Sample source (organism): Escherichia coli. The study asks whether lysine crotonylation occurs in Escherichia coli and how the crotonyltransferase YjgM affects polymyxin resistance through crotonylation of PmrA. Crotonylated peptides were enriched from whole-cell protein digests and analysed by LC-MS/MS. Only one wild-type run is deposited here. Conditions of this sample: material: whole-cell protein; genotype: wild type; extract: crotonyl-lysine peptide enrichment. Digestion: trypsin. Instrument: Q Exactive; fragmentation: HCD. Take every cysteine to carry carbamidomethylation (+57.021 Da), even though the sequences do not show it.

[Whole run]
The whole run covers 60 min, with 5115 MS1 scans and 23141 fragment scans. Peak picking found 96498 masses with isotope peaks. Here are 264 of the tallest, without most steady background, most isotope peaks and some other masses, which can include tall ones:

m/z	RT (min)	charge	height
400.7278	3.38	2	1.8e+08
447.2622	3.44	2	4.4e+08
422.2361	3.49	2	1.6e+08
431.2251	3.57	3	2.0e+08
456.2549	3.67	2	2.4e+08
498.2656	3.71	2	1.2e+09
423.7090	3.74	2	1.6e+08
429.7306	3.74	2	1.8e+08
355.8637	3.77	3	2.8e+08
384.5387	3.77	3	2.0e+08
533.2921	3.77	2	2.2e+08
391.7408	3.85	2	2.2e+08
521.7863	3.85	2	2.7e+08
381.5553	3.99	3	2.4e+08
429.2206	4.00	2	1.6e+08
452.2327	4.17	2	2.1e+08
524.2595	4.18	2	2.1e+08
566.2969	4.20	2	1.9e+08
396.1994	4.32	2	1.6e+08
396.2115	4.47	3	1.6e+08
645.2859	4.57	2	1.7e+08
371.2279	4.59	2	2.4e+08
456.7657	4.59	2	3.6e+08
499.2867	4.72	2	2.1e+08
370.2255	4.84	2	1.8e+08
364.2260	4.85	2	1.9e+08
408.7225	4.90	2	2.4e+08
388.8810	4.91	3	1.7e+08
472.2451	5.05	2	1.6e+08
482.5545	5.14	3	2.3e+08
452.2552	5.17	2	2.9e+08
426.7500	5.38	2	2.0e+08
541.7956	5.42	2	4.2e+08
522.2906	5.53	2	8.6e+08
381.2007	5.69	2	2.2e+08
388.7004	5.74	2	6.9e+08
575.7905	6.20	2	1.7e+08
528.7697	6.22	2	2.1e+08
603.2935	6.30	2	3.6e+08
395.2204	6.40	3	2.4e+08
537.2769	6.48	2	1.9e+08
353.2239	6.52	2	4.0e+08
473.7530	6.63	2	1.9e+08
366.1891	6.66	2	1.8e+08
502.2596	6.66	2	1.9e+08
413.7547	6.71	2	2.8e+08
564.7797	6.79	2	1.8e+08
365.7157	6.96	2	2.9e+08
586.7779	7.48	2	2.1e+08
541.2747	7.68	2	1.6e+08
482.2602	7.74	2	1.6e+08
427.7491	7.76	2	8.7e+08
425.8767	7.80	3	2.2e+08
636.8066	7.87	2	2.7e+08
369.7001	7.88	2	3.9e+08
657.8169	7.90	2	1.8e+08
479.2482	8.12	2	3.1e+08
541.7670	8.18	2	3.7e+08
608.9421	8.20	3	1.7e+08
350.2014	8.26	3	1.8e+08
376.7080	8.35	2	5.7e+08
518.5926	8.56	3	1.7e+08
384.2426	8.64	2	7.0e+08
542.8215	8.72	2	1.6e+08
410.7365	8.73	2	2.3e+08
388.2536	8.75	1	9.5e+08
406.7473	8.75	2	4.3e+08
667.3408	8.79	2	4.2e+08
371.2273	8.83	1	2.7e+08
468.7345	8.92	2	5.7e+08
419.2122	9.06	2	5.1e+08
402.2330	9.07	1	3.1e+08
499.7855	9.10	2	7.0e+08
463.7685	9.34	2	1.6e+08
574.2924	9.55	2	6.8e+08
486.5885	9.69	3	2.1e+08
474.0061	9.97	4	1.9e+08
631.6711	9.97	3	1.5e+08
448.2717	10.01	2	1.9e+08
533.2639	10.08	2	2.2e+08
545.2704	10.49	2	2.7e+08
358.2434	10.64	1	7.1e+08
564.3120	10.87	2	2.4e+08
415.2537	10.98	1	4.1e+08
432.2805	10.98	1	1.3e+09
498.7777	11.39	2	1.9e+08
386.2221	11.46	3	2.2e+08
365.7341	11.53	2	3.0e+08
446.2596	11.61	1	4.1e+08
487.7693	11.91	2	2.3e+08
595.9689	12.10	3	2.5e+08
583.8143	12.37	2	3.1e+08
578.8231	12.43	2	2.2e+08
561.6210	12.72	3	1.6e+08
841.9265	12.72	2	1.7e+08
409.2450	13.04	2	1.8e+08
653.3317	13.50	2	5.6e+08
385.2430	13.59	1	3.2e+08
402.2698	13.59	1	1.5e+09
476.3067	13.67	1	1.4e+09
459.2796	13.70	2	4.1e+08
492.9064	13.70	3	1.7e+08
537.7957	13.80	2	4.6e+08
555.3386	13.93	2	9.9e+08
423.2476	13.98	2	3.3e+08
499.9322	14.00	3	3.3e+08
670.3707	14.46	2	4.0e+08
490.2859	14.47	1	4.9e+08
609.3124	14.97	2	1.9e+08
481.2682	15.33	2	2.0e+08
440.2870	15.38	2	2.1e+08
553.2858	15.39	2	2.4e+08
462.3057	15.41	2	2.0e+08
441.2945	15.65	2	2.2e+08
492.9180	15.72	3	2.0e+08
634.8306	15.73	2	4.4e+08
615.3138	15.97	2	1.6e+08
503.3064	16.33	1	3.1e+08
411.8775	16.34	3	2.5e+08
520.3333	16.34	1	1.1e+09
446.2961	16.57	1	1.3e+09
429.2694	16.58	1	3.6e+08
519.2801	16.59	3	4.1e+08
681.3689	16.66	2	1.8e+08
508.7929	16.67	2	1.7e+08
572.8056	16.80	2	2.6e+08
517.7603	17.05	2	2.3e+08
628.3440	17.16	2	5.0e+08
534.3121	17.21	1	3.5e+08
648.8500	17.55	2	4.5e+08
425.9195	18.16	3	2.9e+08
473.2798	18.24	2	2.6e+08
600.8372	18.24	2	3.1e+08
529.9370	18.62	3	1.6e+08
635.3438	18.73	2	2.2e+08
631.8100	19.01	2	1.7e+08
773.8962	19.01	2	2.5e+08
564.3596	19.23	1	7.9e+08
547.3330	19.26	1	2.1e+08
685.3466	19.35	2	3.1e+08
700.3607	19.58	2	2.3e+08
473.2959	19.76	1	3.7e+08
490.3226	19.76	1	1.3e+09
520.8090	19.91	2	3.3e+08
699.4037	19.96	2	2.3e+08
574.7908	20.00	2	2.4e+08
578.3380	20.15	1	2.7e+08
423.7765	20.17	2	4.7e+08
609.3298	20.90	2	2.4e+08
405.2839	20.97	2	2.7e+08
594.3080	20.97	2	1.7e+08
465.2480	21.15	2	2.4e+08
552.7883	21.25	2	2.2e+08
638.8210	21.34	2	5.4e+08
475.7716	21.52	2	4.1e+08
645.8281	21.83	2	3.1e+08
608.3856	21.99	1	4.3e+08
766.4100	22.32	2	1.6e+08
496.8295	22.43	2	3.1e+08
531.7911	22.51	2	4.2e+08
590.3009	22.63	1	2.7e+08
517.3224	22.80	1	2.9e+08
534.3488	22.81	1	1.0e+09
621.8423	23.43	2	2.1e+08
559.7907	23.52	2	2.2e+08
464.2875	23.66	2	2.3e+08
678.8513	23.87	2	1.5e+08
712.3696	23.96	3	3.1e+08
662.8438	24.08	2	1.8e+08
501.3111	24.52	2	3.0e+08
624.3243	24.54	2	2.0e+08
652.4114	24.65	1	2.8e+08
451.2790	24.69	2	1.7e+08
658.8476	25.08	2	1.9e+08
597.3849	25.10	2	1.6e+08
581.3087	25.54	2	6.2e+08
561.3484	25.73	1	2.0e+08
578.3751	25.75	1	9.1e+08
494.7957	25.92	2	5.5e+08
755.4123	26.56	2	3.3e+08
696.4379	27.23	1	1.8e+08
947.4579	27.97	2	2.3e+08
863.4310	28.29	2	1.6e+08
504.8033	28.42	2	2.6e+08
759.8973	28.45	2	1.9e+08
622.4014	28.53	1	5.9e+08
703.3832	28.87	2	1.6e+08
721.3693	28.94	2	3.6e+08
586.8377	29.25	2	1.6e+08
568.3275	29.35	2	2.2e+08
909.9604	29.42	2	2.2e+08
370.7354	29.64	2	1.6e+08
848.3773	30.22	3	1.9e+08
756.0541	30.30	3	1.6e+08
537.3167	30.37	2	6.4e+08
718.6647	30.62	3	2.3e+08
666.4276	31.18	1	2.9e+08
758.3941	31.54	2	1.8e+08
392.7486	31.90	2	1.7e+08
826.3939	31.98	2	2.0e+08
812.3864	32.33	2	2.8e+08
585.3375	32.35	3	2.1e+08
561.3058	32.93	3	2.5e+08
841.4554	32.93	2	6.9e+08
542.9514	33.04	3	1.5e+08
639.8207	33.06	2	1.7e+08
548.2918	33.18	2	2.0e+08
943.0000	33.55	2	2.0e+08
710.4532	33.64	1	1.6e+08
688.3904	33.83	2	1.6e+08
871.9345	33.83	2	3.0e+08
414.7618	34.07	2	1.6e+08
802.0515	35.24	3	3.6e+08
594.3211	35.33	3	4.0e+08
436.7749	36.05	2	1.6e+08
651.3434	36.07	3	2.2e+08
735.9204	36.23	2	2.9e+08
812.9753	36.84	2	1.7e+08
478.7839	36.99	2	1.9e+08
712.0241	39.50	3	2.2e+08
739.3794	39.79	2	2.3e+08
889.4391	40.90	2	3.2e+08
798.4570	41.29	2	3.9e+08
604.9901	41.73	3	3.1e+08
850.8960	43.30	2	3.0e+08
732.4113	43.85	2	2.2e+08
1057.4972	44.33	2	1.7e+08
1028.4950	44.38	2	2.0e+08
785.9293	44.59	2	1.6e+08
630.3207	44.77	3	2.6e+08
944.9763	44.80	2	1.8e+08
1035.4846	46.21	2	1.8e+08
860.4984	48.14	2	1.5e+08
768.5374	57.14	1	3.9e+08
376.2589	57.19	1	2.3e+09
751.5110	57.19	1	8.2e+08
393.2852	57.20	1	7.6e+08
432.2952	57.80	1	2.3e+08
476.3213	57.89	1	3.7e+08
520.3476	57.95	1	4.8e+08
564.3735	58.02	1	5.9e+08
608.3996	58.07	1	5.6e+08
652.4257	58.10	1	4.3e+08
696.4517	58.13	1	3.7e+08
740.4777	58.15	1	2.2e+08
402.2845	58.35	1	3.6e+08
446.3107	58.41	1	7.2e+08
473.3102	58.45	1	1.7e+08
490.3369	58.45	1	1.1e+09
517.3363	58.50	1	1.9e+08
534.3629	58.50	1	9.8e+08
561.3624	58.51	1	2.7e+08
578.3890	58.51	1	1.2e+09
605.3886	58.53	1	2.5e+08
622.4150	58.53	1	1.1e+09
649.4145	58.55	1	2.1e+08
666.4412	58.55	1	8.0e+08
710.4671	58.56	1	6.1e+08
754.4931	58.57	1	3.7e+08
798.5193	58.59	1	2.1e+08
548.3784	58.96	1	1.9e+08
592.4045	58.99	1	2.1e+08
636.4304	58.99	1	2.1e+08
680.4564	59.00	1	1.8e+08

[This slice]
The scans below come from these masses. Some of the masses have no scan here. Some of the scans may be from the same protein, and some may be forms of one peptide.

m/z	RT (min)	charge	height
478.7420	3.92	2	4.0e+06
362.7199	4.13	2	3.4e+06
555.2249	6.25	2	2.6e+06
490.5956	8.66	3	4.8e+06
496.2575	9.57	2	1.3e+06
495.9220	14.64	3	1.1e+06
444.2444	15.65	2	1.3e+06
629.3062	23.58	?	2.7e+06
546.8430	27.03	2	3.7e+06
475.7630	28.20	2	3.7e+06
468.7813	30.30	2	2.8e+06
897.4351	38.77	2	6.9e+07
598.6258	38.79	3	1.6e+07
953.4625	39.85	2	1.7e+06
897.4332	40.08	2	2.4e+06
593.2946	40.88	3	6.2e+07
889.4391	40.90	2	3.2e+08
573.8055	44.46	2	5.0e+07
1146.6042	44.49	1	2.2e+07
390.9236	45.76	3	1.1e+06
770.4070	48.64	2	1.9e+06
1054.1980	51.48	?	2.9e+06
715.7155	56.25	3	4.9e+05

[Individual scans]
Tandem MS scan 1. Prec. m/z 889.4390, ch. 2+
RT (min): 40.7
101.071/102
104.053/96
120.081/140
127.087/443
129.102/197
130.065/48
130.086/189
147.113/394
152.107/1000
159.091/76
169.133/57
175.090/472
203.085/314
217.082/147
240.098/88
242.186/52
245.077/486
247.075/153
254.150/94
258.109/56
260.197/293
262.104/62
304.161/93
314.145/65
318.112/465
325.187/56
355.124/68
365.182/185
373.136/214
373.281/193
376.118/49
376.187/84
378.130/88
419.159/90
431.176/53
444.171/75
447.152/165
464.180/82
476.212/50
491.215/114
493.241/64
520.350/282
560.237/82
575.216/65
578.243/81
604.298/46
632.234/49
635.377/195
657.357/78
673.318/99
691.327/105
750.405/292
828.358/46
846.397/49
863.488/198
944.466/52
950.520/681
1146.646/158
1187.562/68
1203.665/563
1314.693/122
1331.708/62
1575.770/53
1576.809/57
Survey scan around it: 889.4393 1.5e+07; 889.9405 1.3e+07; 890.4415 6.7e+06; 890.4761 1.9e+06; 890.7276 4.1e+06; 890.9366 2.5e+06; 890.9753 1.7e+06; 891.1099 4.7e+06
Ranking:
1. AMDEQGK(cr)SLDDFLIK - 99%
Ion assignments: y1 at 147.113, y2 at 260.197, y3 at 373.281, y4 at 520.350, y5 at 635.377, y6 at 750.405, y7 at 863.488, y8 at 950.520, y9 at 1146.646, y10 at 1203.665, b2 at 203.085, b3 at 318.112, b4 at 447.152, b5 at 575.216, b6 at 632.234, b7 at 828.358, y1-H2O at 129.102, y1-NH3 at 130.086, y2-H2O at 242.186, y11-NH3 at 1314.693, y11-H2O²⁺ at 657.357, a2 at 175.090, a4 at 419.159, internal DE-CO at 217.082, internal EQ-H2O at 240.098, internal DE at 245.077, internal MD at 247.075, internal GK(cr) at 254.150, internal EQ at 258.109, internal DEQ-H2O at 355.124, internal DEQ at 373.136, internal MDE at 376.118, internal DFL at 376.187, internal DDF at 378.130, internal SLDD at 431.176, internal LDDF at 491.215, Imm-Q at 101.071, Imm-M at 104.053, Imm-F at 120.081

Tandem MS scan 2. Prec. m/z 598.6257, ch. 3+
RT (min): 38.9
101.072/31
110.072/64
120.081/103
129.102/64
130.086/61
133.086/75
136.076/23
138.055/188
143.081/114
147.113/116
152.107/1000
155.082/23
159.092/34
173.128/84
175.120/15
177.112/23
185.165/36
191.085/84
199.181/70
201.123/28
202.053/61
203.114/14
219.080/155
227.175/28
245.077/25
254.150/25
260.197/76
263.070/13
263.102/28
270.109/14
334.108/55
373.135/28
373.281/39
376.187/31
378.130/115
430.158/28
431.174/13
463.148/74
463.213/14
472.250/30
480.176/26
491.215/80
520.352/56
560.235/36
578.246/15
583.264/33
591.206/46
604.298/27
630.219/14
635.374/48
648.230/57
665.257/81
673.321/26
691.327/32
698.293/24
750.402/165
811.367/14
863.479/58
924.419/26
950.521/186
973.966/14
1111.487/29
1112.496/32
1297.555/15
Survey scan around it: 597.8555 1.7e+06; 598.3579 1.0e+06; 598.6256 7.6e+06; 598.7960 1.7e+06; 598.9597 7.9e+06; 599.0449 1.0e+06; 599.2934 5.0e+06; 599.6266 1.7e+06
Compared with scan 1, this peptide measures about 15.99 Da heavier. The peaks in common include that scan's y1, y2, y3, y4, y5, y6, y7 and y8. Moved by the same mass: that scan's b2 to 219.080, b3 to 334.108, b4 to 463.148, b5 to 591.206, b6 to 648.230.
Ranking:
1. AM(ox)DEQGK(cr)SLDDFLIK - 99%
Ion assignments: y1 at 147.113, y2 at 260.197, y3 at 373.281, y4 at 520.352, y5 at 635.374, y6 at 750.402, y7 at 863.479, y8 at 950.521, b2 at 219.080, b3 at 334.108, b4 at 463.148, b5 at 591.206, b6 at 648.230, y1-H2O at 129.102, y1-NH3 at 130.086, b2-CH4SO at 155.082, b3-CH4SO at 270.109, b6-H2O at 630.219, a2 at 191.085, internal DEQ at 373.135, internal DFL at 376.187, internal DDF at 378.130, internal DEQG at 430.158, internal SLDD at 431.174, internal LDDF at 491.215, Imm-Q at 101.072, Imm-F at 120.081

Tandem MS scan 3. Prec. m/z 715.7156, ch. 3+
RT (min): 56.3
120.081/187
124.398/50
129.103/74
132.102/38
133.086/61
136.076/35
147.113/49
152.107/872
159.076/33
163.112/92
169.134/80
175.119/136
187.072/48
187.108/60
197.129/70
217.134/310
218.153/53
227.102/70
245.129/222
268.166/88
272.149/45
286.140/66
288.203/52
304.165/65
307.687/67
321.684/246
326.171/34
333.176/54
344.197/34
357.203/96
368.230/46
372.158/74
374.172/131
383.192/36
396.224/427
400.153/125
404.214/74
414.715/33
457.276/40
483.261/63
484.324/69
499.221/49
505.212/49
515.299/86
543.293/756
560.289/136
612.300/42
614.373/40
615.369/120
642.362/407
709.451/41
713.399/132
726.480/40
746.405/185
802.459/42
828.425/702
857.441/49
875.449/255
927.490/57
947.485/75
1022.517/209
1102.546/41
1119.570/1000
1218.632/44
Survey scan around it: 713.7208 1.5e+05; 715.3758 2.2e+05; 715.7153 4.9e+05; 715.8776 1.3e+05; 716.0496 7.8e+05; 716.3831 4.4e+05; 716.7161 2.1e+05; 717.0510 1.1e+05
Ranking: none found

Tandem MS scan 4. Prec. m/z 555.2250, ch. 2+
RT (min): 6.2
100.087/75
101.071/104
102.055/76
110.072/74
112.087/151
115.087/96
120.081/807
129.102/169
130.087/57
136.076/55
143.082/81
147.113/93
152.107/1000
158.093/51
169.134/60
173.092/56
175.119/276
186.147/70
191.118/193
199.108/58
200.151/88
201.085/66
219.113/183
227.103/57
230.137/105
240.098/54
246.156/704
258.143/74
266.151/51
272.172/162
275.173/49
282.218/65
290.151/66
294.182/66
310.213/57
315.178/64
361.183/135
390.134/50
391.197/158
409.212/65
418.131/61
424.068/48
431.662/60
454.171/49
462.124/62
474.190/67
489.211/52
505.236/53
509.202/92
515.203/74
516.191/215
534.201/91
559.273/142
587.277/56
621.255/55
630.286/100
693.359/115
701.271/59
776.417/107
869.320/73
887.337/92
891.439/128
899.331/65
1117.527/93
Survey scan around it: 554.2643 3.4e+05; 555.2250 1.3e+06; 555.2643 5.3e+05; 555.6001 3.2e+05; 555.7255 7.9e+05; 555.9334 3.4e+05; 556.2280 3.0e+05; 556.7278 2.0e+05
Ranking: no reliable match

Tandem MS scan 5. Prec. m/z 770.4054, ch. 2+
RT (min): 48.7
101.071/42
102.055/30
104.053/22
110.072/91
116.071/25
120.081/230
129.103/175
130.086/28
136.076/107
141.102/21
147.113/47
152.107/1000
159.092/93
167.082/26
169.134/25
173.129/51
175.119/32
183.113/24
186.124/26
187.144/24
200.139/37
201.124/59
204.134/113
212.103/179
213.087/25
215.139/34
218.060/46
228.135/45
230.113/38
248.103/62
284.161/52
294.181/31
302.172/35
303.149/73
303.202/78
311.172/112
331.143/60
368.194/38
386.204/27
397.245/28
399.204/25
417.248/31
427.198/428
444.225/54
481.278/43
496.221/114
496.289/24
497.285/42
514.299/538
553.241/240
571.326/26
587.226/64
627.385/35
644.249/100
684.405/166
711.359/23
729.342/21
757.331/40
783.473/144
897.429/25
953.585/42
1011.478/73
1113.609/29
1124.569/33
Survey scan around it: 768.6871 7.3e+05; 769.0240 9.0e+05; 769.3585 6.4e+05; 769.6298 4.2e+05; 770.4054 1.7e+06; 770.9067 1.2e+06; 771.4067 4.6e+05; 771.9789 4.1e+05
Ranking: none found

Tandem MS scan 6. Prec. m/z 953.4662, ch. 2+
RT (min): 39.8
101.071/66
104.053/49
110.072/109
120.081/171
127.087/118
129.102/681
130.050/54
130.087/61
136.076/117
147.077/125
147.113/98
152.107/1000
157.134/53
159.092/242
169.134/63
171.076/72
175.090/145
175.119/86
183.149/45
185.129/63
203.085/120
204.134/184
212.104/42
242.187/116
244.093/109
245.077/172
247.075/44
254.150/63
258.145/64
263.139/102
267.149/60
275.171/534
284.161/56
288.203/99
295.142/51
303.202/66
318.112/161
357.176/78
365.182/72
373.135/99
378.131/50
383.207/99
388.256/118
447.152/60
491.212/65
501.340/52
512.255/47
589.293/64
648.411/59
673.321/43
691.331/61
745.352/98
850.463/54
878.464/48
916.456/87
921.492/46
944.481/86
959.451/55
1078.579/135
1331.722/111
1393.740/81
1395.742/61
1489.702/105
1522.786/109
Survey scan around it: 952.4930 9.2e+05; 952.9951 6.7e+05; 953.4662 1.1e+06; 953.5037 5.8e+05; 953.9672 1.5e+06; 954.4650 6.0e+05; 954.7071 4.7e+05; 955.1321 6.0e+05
Against scan 1, this peptide measures about 128.05 Da heavier. Recurring here: that scan's b2, b3 and b4. Shifted by that mass: that scan's y1 to 275.171 (y2 here), y2 to 388.256 (y3 here), y3 to 501.340 (y4 here), y4 to 648.411 (y5 here), y6 to 878.464 (y7 here).
Ranking:
1. AMDEQGK(cr)SLDDFLIKQ - 99%
Ion assignments: y1 at 147.077, y2 at 275.171, y3 at 388.256, y4 at 501.340, y5 at 648.411, y7 at 878.464, y9 at 1078.579, y11 at 1331.722, b2 at 203.085, b3 at 318.112, b4 at 447.152, y1-NH3 at 130.050, y2-NH3 at 258.145, a2 at 175.090, internal DEQ at 373.135, internal DDF at 378.131, internal LDDF at 491.212, Imm-Q at 101.071, Imm-M at 104.053, Imm-F at 120.081

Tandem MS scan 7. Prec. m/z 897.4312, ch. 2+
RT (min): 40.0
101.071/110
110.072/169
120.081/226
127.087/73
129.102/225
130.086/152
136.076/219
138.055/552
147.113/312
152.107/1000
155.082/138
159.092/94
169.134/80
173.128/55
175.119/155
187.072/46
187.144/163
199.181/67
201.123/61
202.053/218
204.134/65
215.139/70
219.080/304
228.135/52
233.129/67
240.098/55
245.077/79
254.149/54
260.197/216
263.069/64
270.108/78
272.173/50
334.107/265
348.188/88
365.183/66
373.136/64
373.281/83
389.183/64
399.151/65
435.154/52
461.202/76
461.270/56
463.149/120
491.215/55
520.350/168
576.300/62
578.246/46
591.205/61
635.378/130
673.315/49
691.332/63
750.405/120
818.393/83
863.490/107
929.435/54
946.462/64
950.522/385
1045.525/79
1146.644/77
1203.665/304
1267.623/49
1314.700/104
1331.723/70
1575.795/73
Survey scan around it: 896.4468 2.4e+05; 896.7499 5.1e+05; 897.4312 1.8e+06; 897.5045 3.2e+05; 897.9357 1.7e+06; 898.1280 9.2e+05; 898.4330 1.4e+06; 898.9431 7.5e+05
The same neutral mass as scan 2, in a different charge state. The peaks in common include scan 2's y1, y2, y3, y4, y5, y6, y7 and y8.
Ranking:
1. AM(ox)DEQGK(cr)SLDDFLIK - 99%
Ion assignments: y1 at 147.113, y2 at 260.197, y3 at 373.281, y4 at 520.350, y5 at 635.378, y6 at 750.405, y7 at 863.490, y8 at 950.522, y9 at 1146.644, y10 at 1203.665, y11 at 1331.723, y13 at 1575.795, b2 at 219.080, b3 at 334.107, b4 at 463.149, b5 at 591.205, y1-H2O at 129.102, y1-NH3 at 130.086, y11-NH3 at 1314.700, b2-CH4SO at 155.082, b3-CH4SO at 270.108, b4-CH4SO at 399.151, a4 at 435.154, internal DEQ at 373.136, internal LDDF at 491.215, Imm-Q at 101.071, Imm-F at 120.081

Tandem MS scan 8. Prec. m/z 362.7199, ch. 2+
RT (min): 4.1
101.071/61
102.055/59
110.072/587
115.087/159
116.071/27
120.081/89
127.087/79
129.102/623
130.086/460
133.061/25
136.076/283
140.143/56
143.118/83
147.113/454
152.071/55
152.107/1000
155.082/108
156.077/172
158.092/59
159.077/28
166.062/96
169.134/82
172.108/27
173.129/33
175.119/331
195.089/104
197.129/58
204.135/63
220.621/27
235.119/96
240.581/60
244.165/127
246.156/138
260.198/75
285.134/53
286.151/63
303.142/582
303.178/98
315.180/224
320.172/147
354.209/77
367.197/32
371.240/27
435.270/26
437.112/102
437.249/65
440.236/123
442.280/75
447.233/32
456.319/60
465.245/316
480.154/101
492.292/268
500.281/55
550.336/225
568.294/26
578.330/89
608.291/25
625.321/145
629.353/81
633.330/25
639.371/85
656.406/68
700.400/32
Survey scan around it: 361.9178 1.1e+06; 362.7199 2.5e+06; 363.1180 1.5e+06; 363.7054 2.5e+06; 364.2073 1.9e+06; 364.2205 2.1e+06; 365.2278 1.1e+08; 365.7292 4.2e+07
Ranking: none found

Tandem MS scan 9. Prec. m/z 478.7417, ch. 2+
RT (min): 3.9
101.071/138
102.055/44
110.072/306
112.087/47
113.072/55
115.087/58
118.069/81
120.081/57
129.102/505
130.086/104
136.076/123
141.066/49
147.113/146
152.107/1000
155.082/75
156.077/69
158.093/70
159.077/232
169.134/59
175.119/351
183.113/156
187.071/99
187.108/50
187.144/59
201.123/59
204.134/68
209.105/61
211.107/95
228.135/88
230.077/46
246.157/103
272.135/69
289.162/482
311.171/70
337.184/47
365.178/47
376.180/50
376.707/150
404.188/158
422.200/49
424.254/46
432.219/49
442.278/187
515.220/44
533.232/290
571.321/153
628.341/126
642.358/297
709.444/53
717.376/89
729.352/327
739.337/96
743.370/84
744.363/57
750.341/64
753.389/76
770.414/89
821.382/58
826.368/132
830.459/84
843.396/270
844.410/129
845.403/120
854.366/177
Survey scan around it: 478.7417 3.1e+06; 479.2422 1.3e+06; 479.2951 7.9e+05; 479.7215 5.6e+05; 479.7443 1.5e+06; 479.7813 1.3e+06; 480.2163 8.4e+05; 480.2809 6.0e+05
Ranking:
1. LNK(cr)EDNR - 99%
Ion assignments: y1 at 175.119, y2 at 289.162, y3 at 404.188, y4 at 533.232, y5 at 729.352, y5²⁺ at 365.178, y6 at 843.396, y6²⁺ at 422.200, b2 at 228.135, b3 at 424.254, y1-NH3 at 158.093, y2-NH3 at 272.135, y4-H2O at 515.220, y6-NH3 at 826.368, b2-NH3 at 211.107, Imm-E at 102.055, Imm-R-NH3 at 112.087

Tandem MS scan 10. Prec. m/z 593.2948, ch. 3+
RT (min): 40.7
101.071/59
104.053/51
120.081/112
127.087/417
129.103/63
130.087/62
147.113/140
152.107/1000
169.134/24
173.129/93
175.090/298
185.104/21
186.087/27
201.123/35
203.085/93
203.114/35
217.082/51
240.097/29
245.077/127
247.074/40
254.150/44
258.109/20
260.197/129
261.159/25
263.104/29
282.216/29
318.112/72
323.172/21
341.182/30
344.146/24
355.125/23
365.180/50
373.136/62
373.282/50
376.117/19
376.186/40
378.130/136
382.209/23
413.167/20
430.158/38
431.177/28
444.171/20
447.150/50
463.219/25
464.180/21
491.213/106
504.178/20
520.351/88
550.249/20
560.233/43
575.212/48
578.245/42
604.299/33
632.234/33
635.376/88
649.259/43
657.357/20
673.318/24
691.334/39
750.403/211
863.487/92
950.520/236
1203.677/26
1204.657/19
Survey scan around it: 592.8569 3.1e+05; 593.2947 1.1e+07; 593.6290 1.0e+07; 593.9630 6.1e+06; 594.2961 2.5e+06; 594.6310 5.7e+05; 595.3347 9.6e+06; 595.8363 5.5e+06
Same neutral mass as scan 1, in a different charge state and at about the same time. The peaks in common include that scan's y1, y2, y3, y4, y5, y6, y7 and y8.
Ranking:
1. AMDEQGK(cr)SLDDFLIK - 99%
Ion assignments: y1 at 147.113, y2 at 260.197, y3 at 373.282, y4 at 520.351, y5 at 635.376, y6 at 750.403, y7 at 863.487, y8 at 950.520, b2 at 203.085, b3 at 318.112, b4 at 447.150, b5 at 575.212, b6 at 632.234, y1-H2O at 129.103, y1-NH3 at 130.087, y11-H2O²⁺ at 657.357, a2 at 175.090, internal GK(cr)S-H2O at 323.172, internal GK(cr)S at 341.182, internal LDD at 344.146, internal DEQ-H2O at 355.125, internal DEQ at 373.136, internal MDE at 376.117, internal DFL at 376.186, internal DDF at 378.130, internal QGK(cr) at 382.209, internal DEQG at 430.158, internal SLDD at 431.177, internal LDDF at 491.213, internal MDEQ at 504.178, Imm-Q at 101.071, Imm-M at 104.053, Imm-F at 120.081

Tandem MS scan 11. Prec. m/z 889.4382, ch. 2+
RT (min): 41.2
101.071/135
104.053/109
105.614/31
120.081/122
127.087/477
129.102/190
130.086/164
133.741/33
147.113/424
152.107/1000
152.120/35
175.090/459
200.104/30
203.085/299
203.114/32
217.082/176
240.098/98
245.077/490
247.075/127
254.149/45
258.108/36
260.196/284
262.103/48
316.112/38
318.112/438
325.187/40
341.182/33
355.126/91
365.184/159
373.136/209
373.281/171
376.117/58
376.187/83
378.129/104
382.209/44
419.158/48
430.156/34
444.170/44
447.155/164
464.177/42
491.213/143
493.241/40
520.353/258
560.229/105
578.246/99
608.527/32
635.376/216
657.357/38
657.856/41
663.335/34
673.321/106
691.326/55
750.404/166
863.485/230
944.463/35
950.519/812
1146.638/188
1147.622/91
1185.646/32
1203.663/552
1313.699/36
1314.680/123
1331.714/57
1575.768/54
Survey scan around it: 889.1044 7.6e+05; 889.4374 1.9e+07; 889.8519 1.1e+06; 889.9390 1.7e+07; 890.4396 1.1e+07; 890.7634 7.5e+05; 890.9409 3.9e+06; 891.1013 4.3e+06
Same neutral mass as scan 10, at another charge and at about the same time. Shared peaks include that scan's y1, y2, y3, y4, y5, y6, y7 and y8.
Ranking:
1. AMDEQGK(cr)SLDDFLIK - 99%
Ion assignments: y1 at 147.113, y2 at 260.196, y3 at 373.281, y4 at 520.353, y5 at 635.376, y6 at 750.404, y7 at 863.485, y8 at 950.519, y9 at 1146.638, y10 at 1203.663, y11 at 1331.714, b2 at 203.085, b3 at 318.112, b4 at 447.155, y1-H2O at 129.102, y1-NH3 at 130.086, y10-H2O at 1185.646, y11-H2O at 1313.699, y11-H2O²⁺ at 657.357, y11-NH3²⁺ at 657.856, a2 at 175.090, a4 at 419.158, internal DE-CO at 217.082, internal EQ-H2O at 240.098, internal DE at 245.077, internal MD at 247.075, internal GK(cr) at 254.149, internal EQ at 258.108, internal GK(cr)S at 341.182, internal DEQ-H2O at 355.126, internal DEQ at 373.136, internal MDE at 376.117, internal DFL at 376.187, internal DDF at 378.129, internal QGK(cr) at 382.209, internal DEQG at 430.156, internal LDDF at 491.213, Imm-Q at 101.071, Imm-M at 104.053, Imm-F at 120.081

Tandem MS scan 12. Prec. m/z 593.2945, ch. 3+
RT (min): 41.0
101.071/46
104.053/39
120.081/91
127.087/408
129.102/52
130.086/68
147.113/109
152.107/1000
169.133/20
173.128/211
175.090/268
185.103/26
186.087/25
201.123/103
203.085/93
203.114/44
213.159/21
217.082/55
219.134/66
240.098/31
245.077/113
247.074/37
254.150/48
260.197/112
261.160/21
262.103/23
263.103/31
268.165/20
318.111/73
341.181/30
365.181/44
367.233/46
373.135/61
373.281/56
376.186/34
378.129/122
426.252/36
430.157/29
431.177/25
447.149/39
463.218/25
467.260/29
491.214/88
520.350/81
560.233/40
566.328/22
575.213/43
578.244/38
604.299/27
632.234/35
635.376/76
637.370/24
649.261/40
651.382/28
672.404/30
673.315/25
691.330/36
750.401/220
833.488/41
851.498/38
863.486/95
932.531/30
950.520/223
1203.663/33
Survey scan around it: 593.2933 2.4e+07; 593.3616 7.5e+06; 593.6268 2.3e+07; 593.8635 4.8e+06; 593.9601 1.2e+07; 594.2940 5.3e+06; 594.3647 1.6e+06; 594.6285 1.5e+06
The same neutral mass as scan 11, in a different charge state and at about the same time. Recurring here: scan 11's y2, y3, y4, y5, y6, y7, y8 and y10.
Ranking:
1. AMDEQGK(cr)SLDDFLIK - 99%
Ion assignments: y1 at 147.113, y2 at 260.197, y3 at 373.281, y4 at 520.350, y5 at 635.376, y6 at 750.401, y7 at 863.486, y8 at 950.520, y10 at 1203.663, b2 at 203.085, b3 at 318.111, b5 at 575.213, b6 at 632.234, y1-H2O at 129.102, y1-NH3 at 130.086, a2 at 175.090, internal GK(cr)S at 341.181, internal DEQ at 373.135, internal DFL at 376.186, internal DDF at 378.129, internal DEQG at 430.157, internal SLDD at 431.177, internal LDDF at 491.214, Imm-Q at 101.071, Imm-M at 104.053, Imm-F at 120.081

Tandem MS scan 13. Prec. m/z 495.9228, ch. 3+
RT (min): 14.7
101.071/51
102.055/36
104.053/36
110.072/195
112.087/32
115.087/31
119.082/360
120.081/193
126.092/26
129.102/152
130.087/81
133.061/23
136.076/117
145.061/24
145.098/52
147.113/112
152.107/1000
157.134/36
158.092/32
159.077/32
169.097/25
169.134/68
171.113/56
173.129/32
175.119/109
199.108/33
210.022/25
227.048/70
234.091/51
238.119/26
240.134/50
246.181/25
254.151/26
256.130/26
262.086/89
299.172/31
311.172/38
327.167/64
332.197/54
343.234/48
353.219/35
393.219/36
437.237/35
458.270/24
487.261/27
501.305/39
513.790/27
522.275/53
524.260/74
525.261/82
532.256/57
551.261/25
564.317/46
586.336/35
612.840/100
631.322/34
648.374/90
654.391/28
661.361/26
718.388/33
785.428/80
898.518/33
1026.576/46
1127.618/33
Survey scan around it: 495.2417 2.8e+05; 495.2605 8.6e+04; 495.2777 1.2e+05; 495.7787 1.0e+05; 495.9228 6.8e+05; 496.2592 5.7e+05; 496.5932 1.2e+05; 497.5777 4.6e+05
Ranking:
1. TCPTGAIHFGTK(cr)K - 99%
Ion assignments: y1 at 147.113, y2 at 343.234, y4 at 501.305, y5 at 648.374, y6 at 785.428, y6²⁺ at 393.219, y7 at 898.518, y9 at 1026.576, y9²⁺ at 513.790, y10 at 1127.618, y10²⁺ at 564.317, y11²⁺ at 612.840, b2 at 262.086, y1-H2O at 129.102, y1-NH3 at 130.087, a2 at 234.091, internal PTG-H2O at 238.119, internal PTG at 256.130, internal PTGA at 327.167, Imm-H at 110.072, Imm-F at 120.081

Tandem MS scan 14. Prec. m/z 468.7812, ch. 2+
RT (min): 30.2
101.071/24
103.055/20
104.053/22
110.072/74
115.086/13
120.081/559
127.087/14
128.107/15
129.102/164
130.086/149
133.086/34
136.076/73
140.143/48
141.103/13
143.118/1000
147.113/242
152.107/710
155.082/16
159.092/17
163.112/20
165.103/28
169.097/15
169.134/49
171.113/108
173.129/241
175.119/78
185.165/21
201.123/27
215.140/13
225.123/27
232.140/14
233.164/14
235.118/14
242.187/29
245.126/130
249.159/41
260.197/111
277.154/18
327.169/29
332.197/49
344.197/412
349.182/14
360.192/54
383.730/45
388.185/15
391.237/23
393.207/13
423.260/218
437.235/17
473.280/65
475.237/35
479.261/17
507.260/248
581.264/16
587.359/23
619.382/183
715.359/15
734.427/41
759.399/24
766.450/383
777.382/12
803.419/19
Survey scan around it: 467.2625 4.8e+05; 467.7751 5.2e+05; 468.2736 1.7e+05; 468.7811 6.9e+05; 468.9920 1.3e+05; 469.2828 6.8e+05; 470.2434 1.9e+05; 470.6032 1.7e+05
Ranking:
1. GIFK(cr)YLK - 99%
Ion assignments: y1 at 147.113, y2 at 260.197, y3 at 423.260, y4 at 619.382, y5 at 766.450, y5²⁺ at 383.730, b2 at 171.113, y1-H2O at 129.102, y1-NH3 at 130.086, y2-H2O at 242.187, a2 at 143.118, internal YL-CO at 249.159, internal YL at 277.154, internal K(cr)Y-CO at 332.197, internal FK(cr) at 344.197, internal K(cr)Y at 360.192, internal K(cr)YL at 473.280, internal FK(cr)Y at 507.260, Imm-F at 120.081, Imm-Y at 136.076

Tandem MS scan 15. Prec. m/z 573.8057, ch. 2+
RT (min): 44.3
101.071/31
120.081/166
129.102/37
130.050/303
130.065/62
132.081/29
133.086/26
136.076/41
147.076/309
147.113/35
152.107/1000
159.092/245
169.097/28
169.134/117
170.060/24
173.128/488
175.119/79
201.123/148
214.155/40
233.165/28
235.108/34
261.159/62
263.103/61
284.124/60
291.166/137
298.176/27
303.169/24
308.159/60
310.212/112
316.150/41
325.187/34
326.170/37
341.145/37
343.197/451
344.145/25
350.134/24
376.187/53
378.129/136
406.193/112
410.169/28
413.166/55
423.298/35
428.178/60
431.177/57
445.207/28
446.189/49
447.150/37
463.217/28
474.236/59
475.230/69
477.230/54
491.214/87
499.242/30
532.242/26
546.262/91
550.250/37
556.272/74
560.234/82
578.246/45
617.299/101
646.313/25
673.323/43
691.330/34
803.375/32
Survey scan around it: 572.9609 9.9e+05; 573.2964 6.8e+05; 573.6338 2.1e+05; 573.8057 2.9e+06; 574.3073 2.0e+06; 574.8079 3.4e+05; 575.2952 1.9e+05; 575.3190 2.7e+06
Ranking:
1. SLDDFLIK(cr)Q - 99%
Ion assignments: y1 at 147.076, y2 at 343.197, b2 at 201.123, b3 at 316.150, b4 at 431.177, b5 at 578.246, b6 at 691.330, y1-NH3 at 130.050, y2-H2O at 325.187, y2-NH3 at 326.170, b4-H2O at 413.166, b5-H2O at 560.234, b6-H2O at 673.323, a2 at 173.128, a5 at 550.250, internal LDD at 344.145, internal DFL at 376.187, internal DDF at 378.129, internal LIK(cr) at 423.298, internal LDDF at 491.214, Imm-Q at 101.071, Imm-F at 120.081

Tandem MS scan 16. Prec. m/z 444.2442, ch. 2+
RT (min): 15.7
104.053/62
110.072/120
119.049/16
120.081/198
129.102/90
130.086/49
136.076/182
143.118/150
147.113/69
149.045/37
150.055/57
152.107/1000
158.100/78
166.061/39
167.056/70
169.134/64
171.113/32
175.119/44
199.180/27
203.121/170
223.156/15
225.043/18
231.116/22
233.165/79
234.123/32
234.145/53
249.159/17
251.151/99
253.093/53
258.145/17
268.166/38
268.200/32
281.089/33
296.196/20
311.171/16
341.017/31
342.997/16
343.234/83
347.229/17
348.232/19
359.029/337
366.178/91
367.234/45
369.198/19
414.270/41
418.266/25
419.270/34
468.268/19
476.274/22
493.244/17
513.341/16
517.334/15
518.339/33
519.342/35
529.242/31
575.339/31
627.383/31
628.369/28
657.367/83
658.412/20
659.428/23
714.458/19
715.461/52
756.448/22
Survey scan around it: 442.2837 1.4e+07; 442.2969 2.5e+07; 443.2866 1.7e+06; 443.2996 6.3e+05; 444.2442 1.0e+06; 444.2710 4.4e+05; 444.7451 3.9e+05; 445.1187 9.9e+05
Ranking:
1. MVGWAK(cr)K - 90%
Ion assignments: y1 at 147.113, y2 at 343.234, y3 at 414.270, y5 at 657.367, b2 at 231.116, y1-H2O at 129.102, y1-NH3 at 130.086, a2 at 203.121, Imm-M at 104.053

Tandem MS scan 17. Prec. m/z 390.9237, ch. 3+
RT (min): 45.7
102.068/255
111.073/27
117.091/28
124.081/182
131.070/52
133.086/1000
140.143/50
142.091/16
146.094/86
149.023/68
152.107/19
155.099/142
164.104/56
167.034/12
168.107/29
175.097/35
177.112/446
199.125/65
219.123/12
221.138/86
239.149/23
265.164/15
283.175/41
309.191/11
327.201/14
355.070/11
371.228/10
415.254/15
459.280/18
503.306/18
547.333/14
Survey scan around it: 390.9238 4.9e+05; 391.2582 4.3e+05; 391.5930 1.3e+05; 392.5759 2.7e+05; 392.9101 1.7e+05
Ranking: unknown

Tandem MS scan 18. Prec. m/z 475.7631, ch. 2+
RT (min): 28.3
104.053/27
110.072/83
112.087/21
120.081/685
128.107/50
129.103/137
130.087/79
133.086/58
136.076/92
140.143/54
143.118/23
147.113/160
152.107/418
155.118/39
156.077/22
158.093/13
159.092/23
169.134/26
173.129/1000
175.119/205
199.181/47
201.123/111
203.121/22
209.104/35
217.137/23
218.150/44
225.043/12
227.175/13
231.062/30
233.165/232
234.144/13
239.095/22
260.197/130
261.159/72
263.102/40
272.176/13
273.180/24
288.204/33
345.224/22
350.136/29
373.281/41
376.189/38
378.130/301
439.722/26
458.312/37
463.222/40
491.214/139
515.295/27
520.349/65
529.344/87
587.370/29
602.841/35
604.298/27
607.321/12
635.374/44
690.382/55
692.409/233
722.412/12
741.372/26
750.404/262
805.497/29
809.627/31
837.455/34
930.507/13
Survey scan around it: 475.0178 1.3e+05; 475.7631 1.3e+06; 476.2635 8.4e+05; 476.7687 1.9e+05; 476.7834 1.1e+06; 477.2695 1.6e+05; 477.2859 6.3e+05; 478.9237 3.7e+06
Compared with scan 12, the neutral mass is about 827.35 Da lighter. Shared peaks include scan 12's y1, y2, y3, y4, y5 and y6.
Ranking:
1. SLDDFLIK - 99%
Ion assignments: y1 at 147.113, y2 at 260.197, y3 at 373.281, y4 at 520.349, y5 at 635.374, y6 at 750.404, b2 at 201.123, y1-H2O at 129.103, y1-NH3 at 130.087, a2 at 173.129, internal LI-CO at 199.181, internal LI at 227.175, internal DD at 231.062, internal FL-CO at 233.165, internal FL at 261.159, internal DF at 263.102, internal DFL at 376.189, internal DDF at 378.130, internal LDDF at 491.214, Imm-F at 120.081

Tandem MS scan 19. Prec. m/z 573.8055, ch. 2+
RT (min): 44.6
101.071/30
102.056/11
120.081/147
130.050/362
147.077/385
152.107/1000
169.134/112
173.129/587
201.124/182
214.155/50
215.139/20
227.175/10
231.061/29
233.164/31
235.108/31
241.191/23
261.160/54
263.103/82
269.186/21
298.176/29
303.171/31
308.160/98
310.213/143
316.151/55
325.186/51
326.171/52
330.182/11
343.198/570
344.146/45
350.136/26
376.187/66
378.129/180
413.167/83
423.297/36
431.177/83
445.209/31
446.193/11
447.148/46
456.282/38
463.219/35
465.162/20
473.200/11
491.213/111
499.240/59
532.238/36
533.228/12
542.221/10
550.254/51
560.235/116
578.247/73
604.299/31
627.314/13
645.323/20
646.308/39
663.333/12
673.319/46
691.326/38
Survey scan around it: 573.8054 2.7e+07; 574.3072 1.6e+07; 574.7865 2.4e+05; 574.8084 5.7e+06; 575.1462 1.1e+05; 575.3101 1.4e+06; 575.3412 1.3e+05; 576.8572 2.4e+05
The same precursor as scan 15 and at about the same time. Recurring here: that scan's b2, b3, b4, b5, b6, y1 and y2.
Ranking:
1. SLDDFLIK(cr)Q - 99%
Ion assignments: y1 at 147.077, y2 at 343.198, y3 at 456.282, b2 at 201.124, b3 at 316.151, b4 at 431.177, b5 at 578.247, b6 at 691.326, y1-NH3 at 130.050, y2-H2O at 325.186, y2-NH3 at 326.171, b4-H2O at 413.167, b5-H2O at 560.235, b6-H2O at 673.319, a2 at 173.129, a5 at 550.254, a6 at 663.333, internal LI at 227.175, internal DD at 231.061, internal FL-CO at 233.164, internal DF-CO at 235.108, internal FL at 261.160, internal DF at 263.103, internal IK(cr) at 310.213, internal LDD at 344.146, internal DFL at 376.187, internal DDF at 378.129, internal LIK(cr) at 423.297, internal LDDF at 491.213, Imm-Q at 101.071, Imm-F at 120.081

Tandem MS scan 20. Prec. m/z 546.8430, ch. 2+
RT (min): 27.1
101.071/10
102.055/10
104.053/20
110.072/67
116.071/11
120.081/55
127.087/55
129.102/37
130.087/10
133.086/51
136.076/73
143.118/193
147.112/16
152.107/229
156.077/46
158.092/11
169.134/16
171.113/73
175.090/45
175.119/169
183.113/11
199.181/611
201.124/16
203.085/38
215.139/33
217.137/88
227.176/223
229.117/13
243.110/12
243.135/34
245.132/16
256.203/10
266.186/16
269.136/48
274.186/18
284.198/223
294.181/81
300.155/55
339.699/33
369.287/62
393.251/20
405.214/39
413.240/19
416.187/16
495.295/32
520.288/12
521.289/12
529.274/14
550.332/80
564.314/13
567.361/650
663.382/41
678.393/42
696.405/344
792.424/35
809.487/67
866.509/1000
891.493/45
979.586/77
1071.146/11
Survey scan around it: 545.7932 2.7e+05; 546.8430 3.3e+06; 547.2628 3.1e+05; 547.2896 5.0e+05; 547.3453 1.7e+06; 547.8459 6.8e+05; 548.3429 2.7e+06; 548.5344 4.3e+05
Ranking:
1. LLGIEPK(cr)VR - 99%
Ion assignments: y1 at 175.119, y2 at 274.186, y4 at 567.361, y5 at 696.405, y6 at 809.487, y7 at 866.509, y8 at 979.586, b2 at 227.176, b3 at 284.198, y1-NH3 at 158.092, y4-NH3 at 550.332, y5-H2O at 678.393, y5-H2O²⁺ at 339.699, b3-H2O at 266.186, a2 at 199.181, a3 at 256.203, internal LG-CO at 143.118, internal LG at 171.113, internal IE-CO at 215.139, internal IE at 243.135, internal PK(cr) at 294.181, internal GIE at 300.155, internal PK(cr)V at 393.251, internal LGIE at 413.240, Imm-E at 102.055

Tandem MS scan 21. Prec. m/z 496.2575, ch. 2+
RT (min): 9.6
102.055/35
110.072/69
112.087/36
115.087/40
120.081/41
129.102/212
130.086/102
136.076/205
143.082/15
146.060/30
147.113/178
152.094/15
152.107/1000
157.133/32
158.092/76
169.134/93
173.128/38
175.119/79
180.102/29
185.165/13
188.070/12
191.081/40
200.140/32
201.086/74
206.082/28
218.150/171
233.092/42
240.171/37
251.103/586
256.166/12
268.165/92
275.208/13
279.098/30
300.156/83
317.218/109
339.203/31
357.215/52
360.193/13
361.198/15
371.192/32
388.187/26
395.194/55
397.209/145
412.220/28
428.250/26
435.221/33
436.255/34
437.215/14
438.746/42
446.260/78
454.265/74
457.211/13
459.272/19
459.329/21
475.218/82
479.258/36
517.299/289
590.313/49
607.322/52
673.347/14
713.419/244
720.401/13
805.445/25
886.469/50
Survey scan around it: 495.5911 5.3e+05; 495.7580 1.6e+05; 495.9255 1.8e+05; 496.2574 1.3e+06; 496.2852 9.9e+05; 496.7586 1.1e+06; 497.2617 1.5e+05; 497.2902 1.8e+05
Ranking:
1. DYK(cr)AEVAK - 99%
Ion assignments: y1 at 147.113, y2 at 218.150, y3 at 317.218, y4 at 446.260, y5 at 517.299, y6 at 713.419, y6²⁺ at 357.215, y7²⁺ at 438.746, b2 at 279.098, b3 at 475.218, y1-H2O at 129.102, y1-NH3 at 130.086, y2-H2O at 200.140, y4-H2O at 428.250, b3-H2O at 457.211, a2 at 251.103, internal AE at 201.086, internal K(cr)A-CO at 240.171, internal K(cr)A at 268.165, internal AEV at 300.156, internal YK(cr) at 360.193, internal AEVA at 371.192, internal K(cr)AE at 397.209, Imm-E at 102.055, Imm-Y at 136.076

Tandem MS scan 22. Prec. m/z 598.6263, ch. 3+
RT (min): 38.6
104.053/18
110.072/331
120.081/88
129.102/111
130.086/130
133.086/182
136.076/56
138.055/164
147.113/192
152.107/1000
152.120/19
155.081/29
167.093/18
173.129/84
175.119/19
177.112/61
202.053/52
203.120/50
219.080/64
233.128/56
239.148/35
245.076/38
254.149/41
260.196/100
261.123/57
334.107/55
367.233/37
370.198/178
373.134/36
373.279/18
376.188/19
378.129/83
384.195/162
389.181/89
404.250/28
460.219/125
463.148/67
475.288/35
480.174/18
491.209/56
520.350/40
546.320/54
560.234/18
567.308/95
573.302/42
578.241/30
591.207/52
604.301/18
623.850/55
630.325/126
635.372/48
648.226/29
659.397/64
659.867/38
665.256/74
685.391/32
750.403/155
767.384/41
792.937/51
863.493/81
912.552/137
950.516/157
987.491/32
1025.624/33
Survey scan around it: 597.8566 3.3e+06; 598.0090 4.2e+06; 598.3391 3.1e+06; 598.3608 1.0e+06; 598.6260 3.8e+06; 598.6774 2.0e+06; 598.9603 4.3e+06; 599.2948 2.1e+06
The same precursor as scan 2 and at about the same time. Recurring here: that scan's y1, y2, y3, y4, y5, y6, y7 and y8.
Ranking:
1. AM(ox)DEQGK(cr)SLDDFLIK - 99%
Ion assignments: y1 at 147.113, y2 at 260.196, y3 at 373.279, y4 at 520.350, y5 at 635.372, y6 at 750.403, y7 at 863.493, y8 at 950.516, b2 at 219.080, b3 at 334.107, b4 at 463.148, b5 at 591.207, b6 at 648.226, y1-H2O at 129.102, y1-NH3 at 130.086, b2-CH4SO at 155.081, internal DEQ at 373.134, internal DFL at 376.188, internal DDF at 378.129, internal LDDF at 491.209, Imm-M at 104.053, Imm-F at 120.081

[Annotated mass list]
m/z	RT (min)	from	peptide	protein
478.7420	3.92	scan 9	LNK(cr)EDNR	fdnH
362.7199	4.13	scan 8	unlabelled	-
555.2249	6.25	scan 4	unlabelled	-
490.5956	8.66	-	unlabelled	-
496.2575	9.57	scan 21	DYK(cr)AEVAK	fdnH
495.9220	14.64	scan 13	TCPTGAIHFGTK(cr)K	fdnH
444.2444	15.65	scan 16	MVGWAK(cr)K	yoaC
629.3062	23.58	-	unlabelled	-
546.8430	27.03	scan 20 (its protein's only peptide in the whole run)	LLGIEPK(cr)VR	ypfJ (rests on one peptide)
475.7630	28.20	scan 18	SLDDFLIK	hns
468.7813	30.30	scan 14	GIFK(cr)YLK	yoaC
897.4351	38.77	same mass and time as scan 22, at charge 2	AM(ox)DEQGK(cr)SLDDFLIK	hns
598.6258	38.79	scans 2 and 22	AM(ox)DEQGK(cr)SLDDFLIK	hns
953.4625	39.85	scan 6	AMDEQGK(cr)SLDDFLIKQ	hns
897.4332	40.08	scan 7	AM(ox)DEQGK(cr)SLDDFLIK	hns
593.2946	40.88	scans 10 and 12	AMDEQGK(cr)SLDDFLIK	hns
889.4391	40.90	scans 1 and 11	AMDEQGK(cr)SLDDFLIK	hns
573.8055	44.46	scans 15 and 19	SLDDFLIK(cr)Q	hns
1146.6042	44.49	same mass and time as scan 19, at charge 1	SLDDFLIK(cr)Q	hns
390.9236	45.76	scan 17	unlabelled	-
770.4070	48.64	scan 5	unlabelled	-
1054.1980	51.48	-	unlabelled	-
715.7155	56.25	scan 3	unlabelled	-

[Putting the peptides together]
- Scans 1, 2, 6, 7, 10, 11, 12, 15, 18, 19 and 22: 4 peptides of DNA-binding protein H-NS (hns, P0ACG0). These scans cover residues 122-137 of its 137 residues.
- Scans 9, 13 and 21: 3 peptides of Formate dehydrogenase, nitrate-inducible, iron-sulfur subunit (fdnH, P0AAJ3). These scans cover residues 25-32, 150-156 and 178-190 of its 294 residues.
- Scans 14 and 16: 2 peptides of Uncharacterized protein YoaC (yoaC, P64491). These scans cover residues 32-38 and 66-72 of its 99 residues.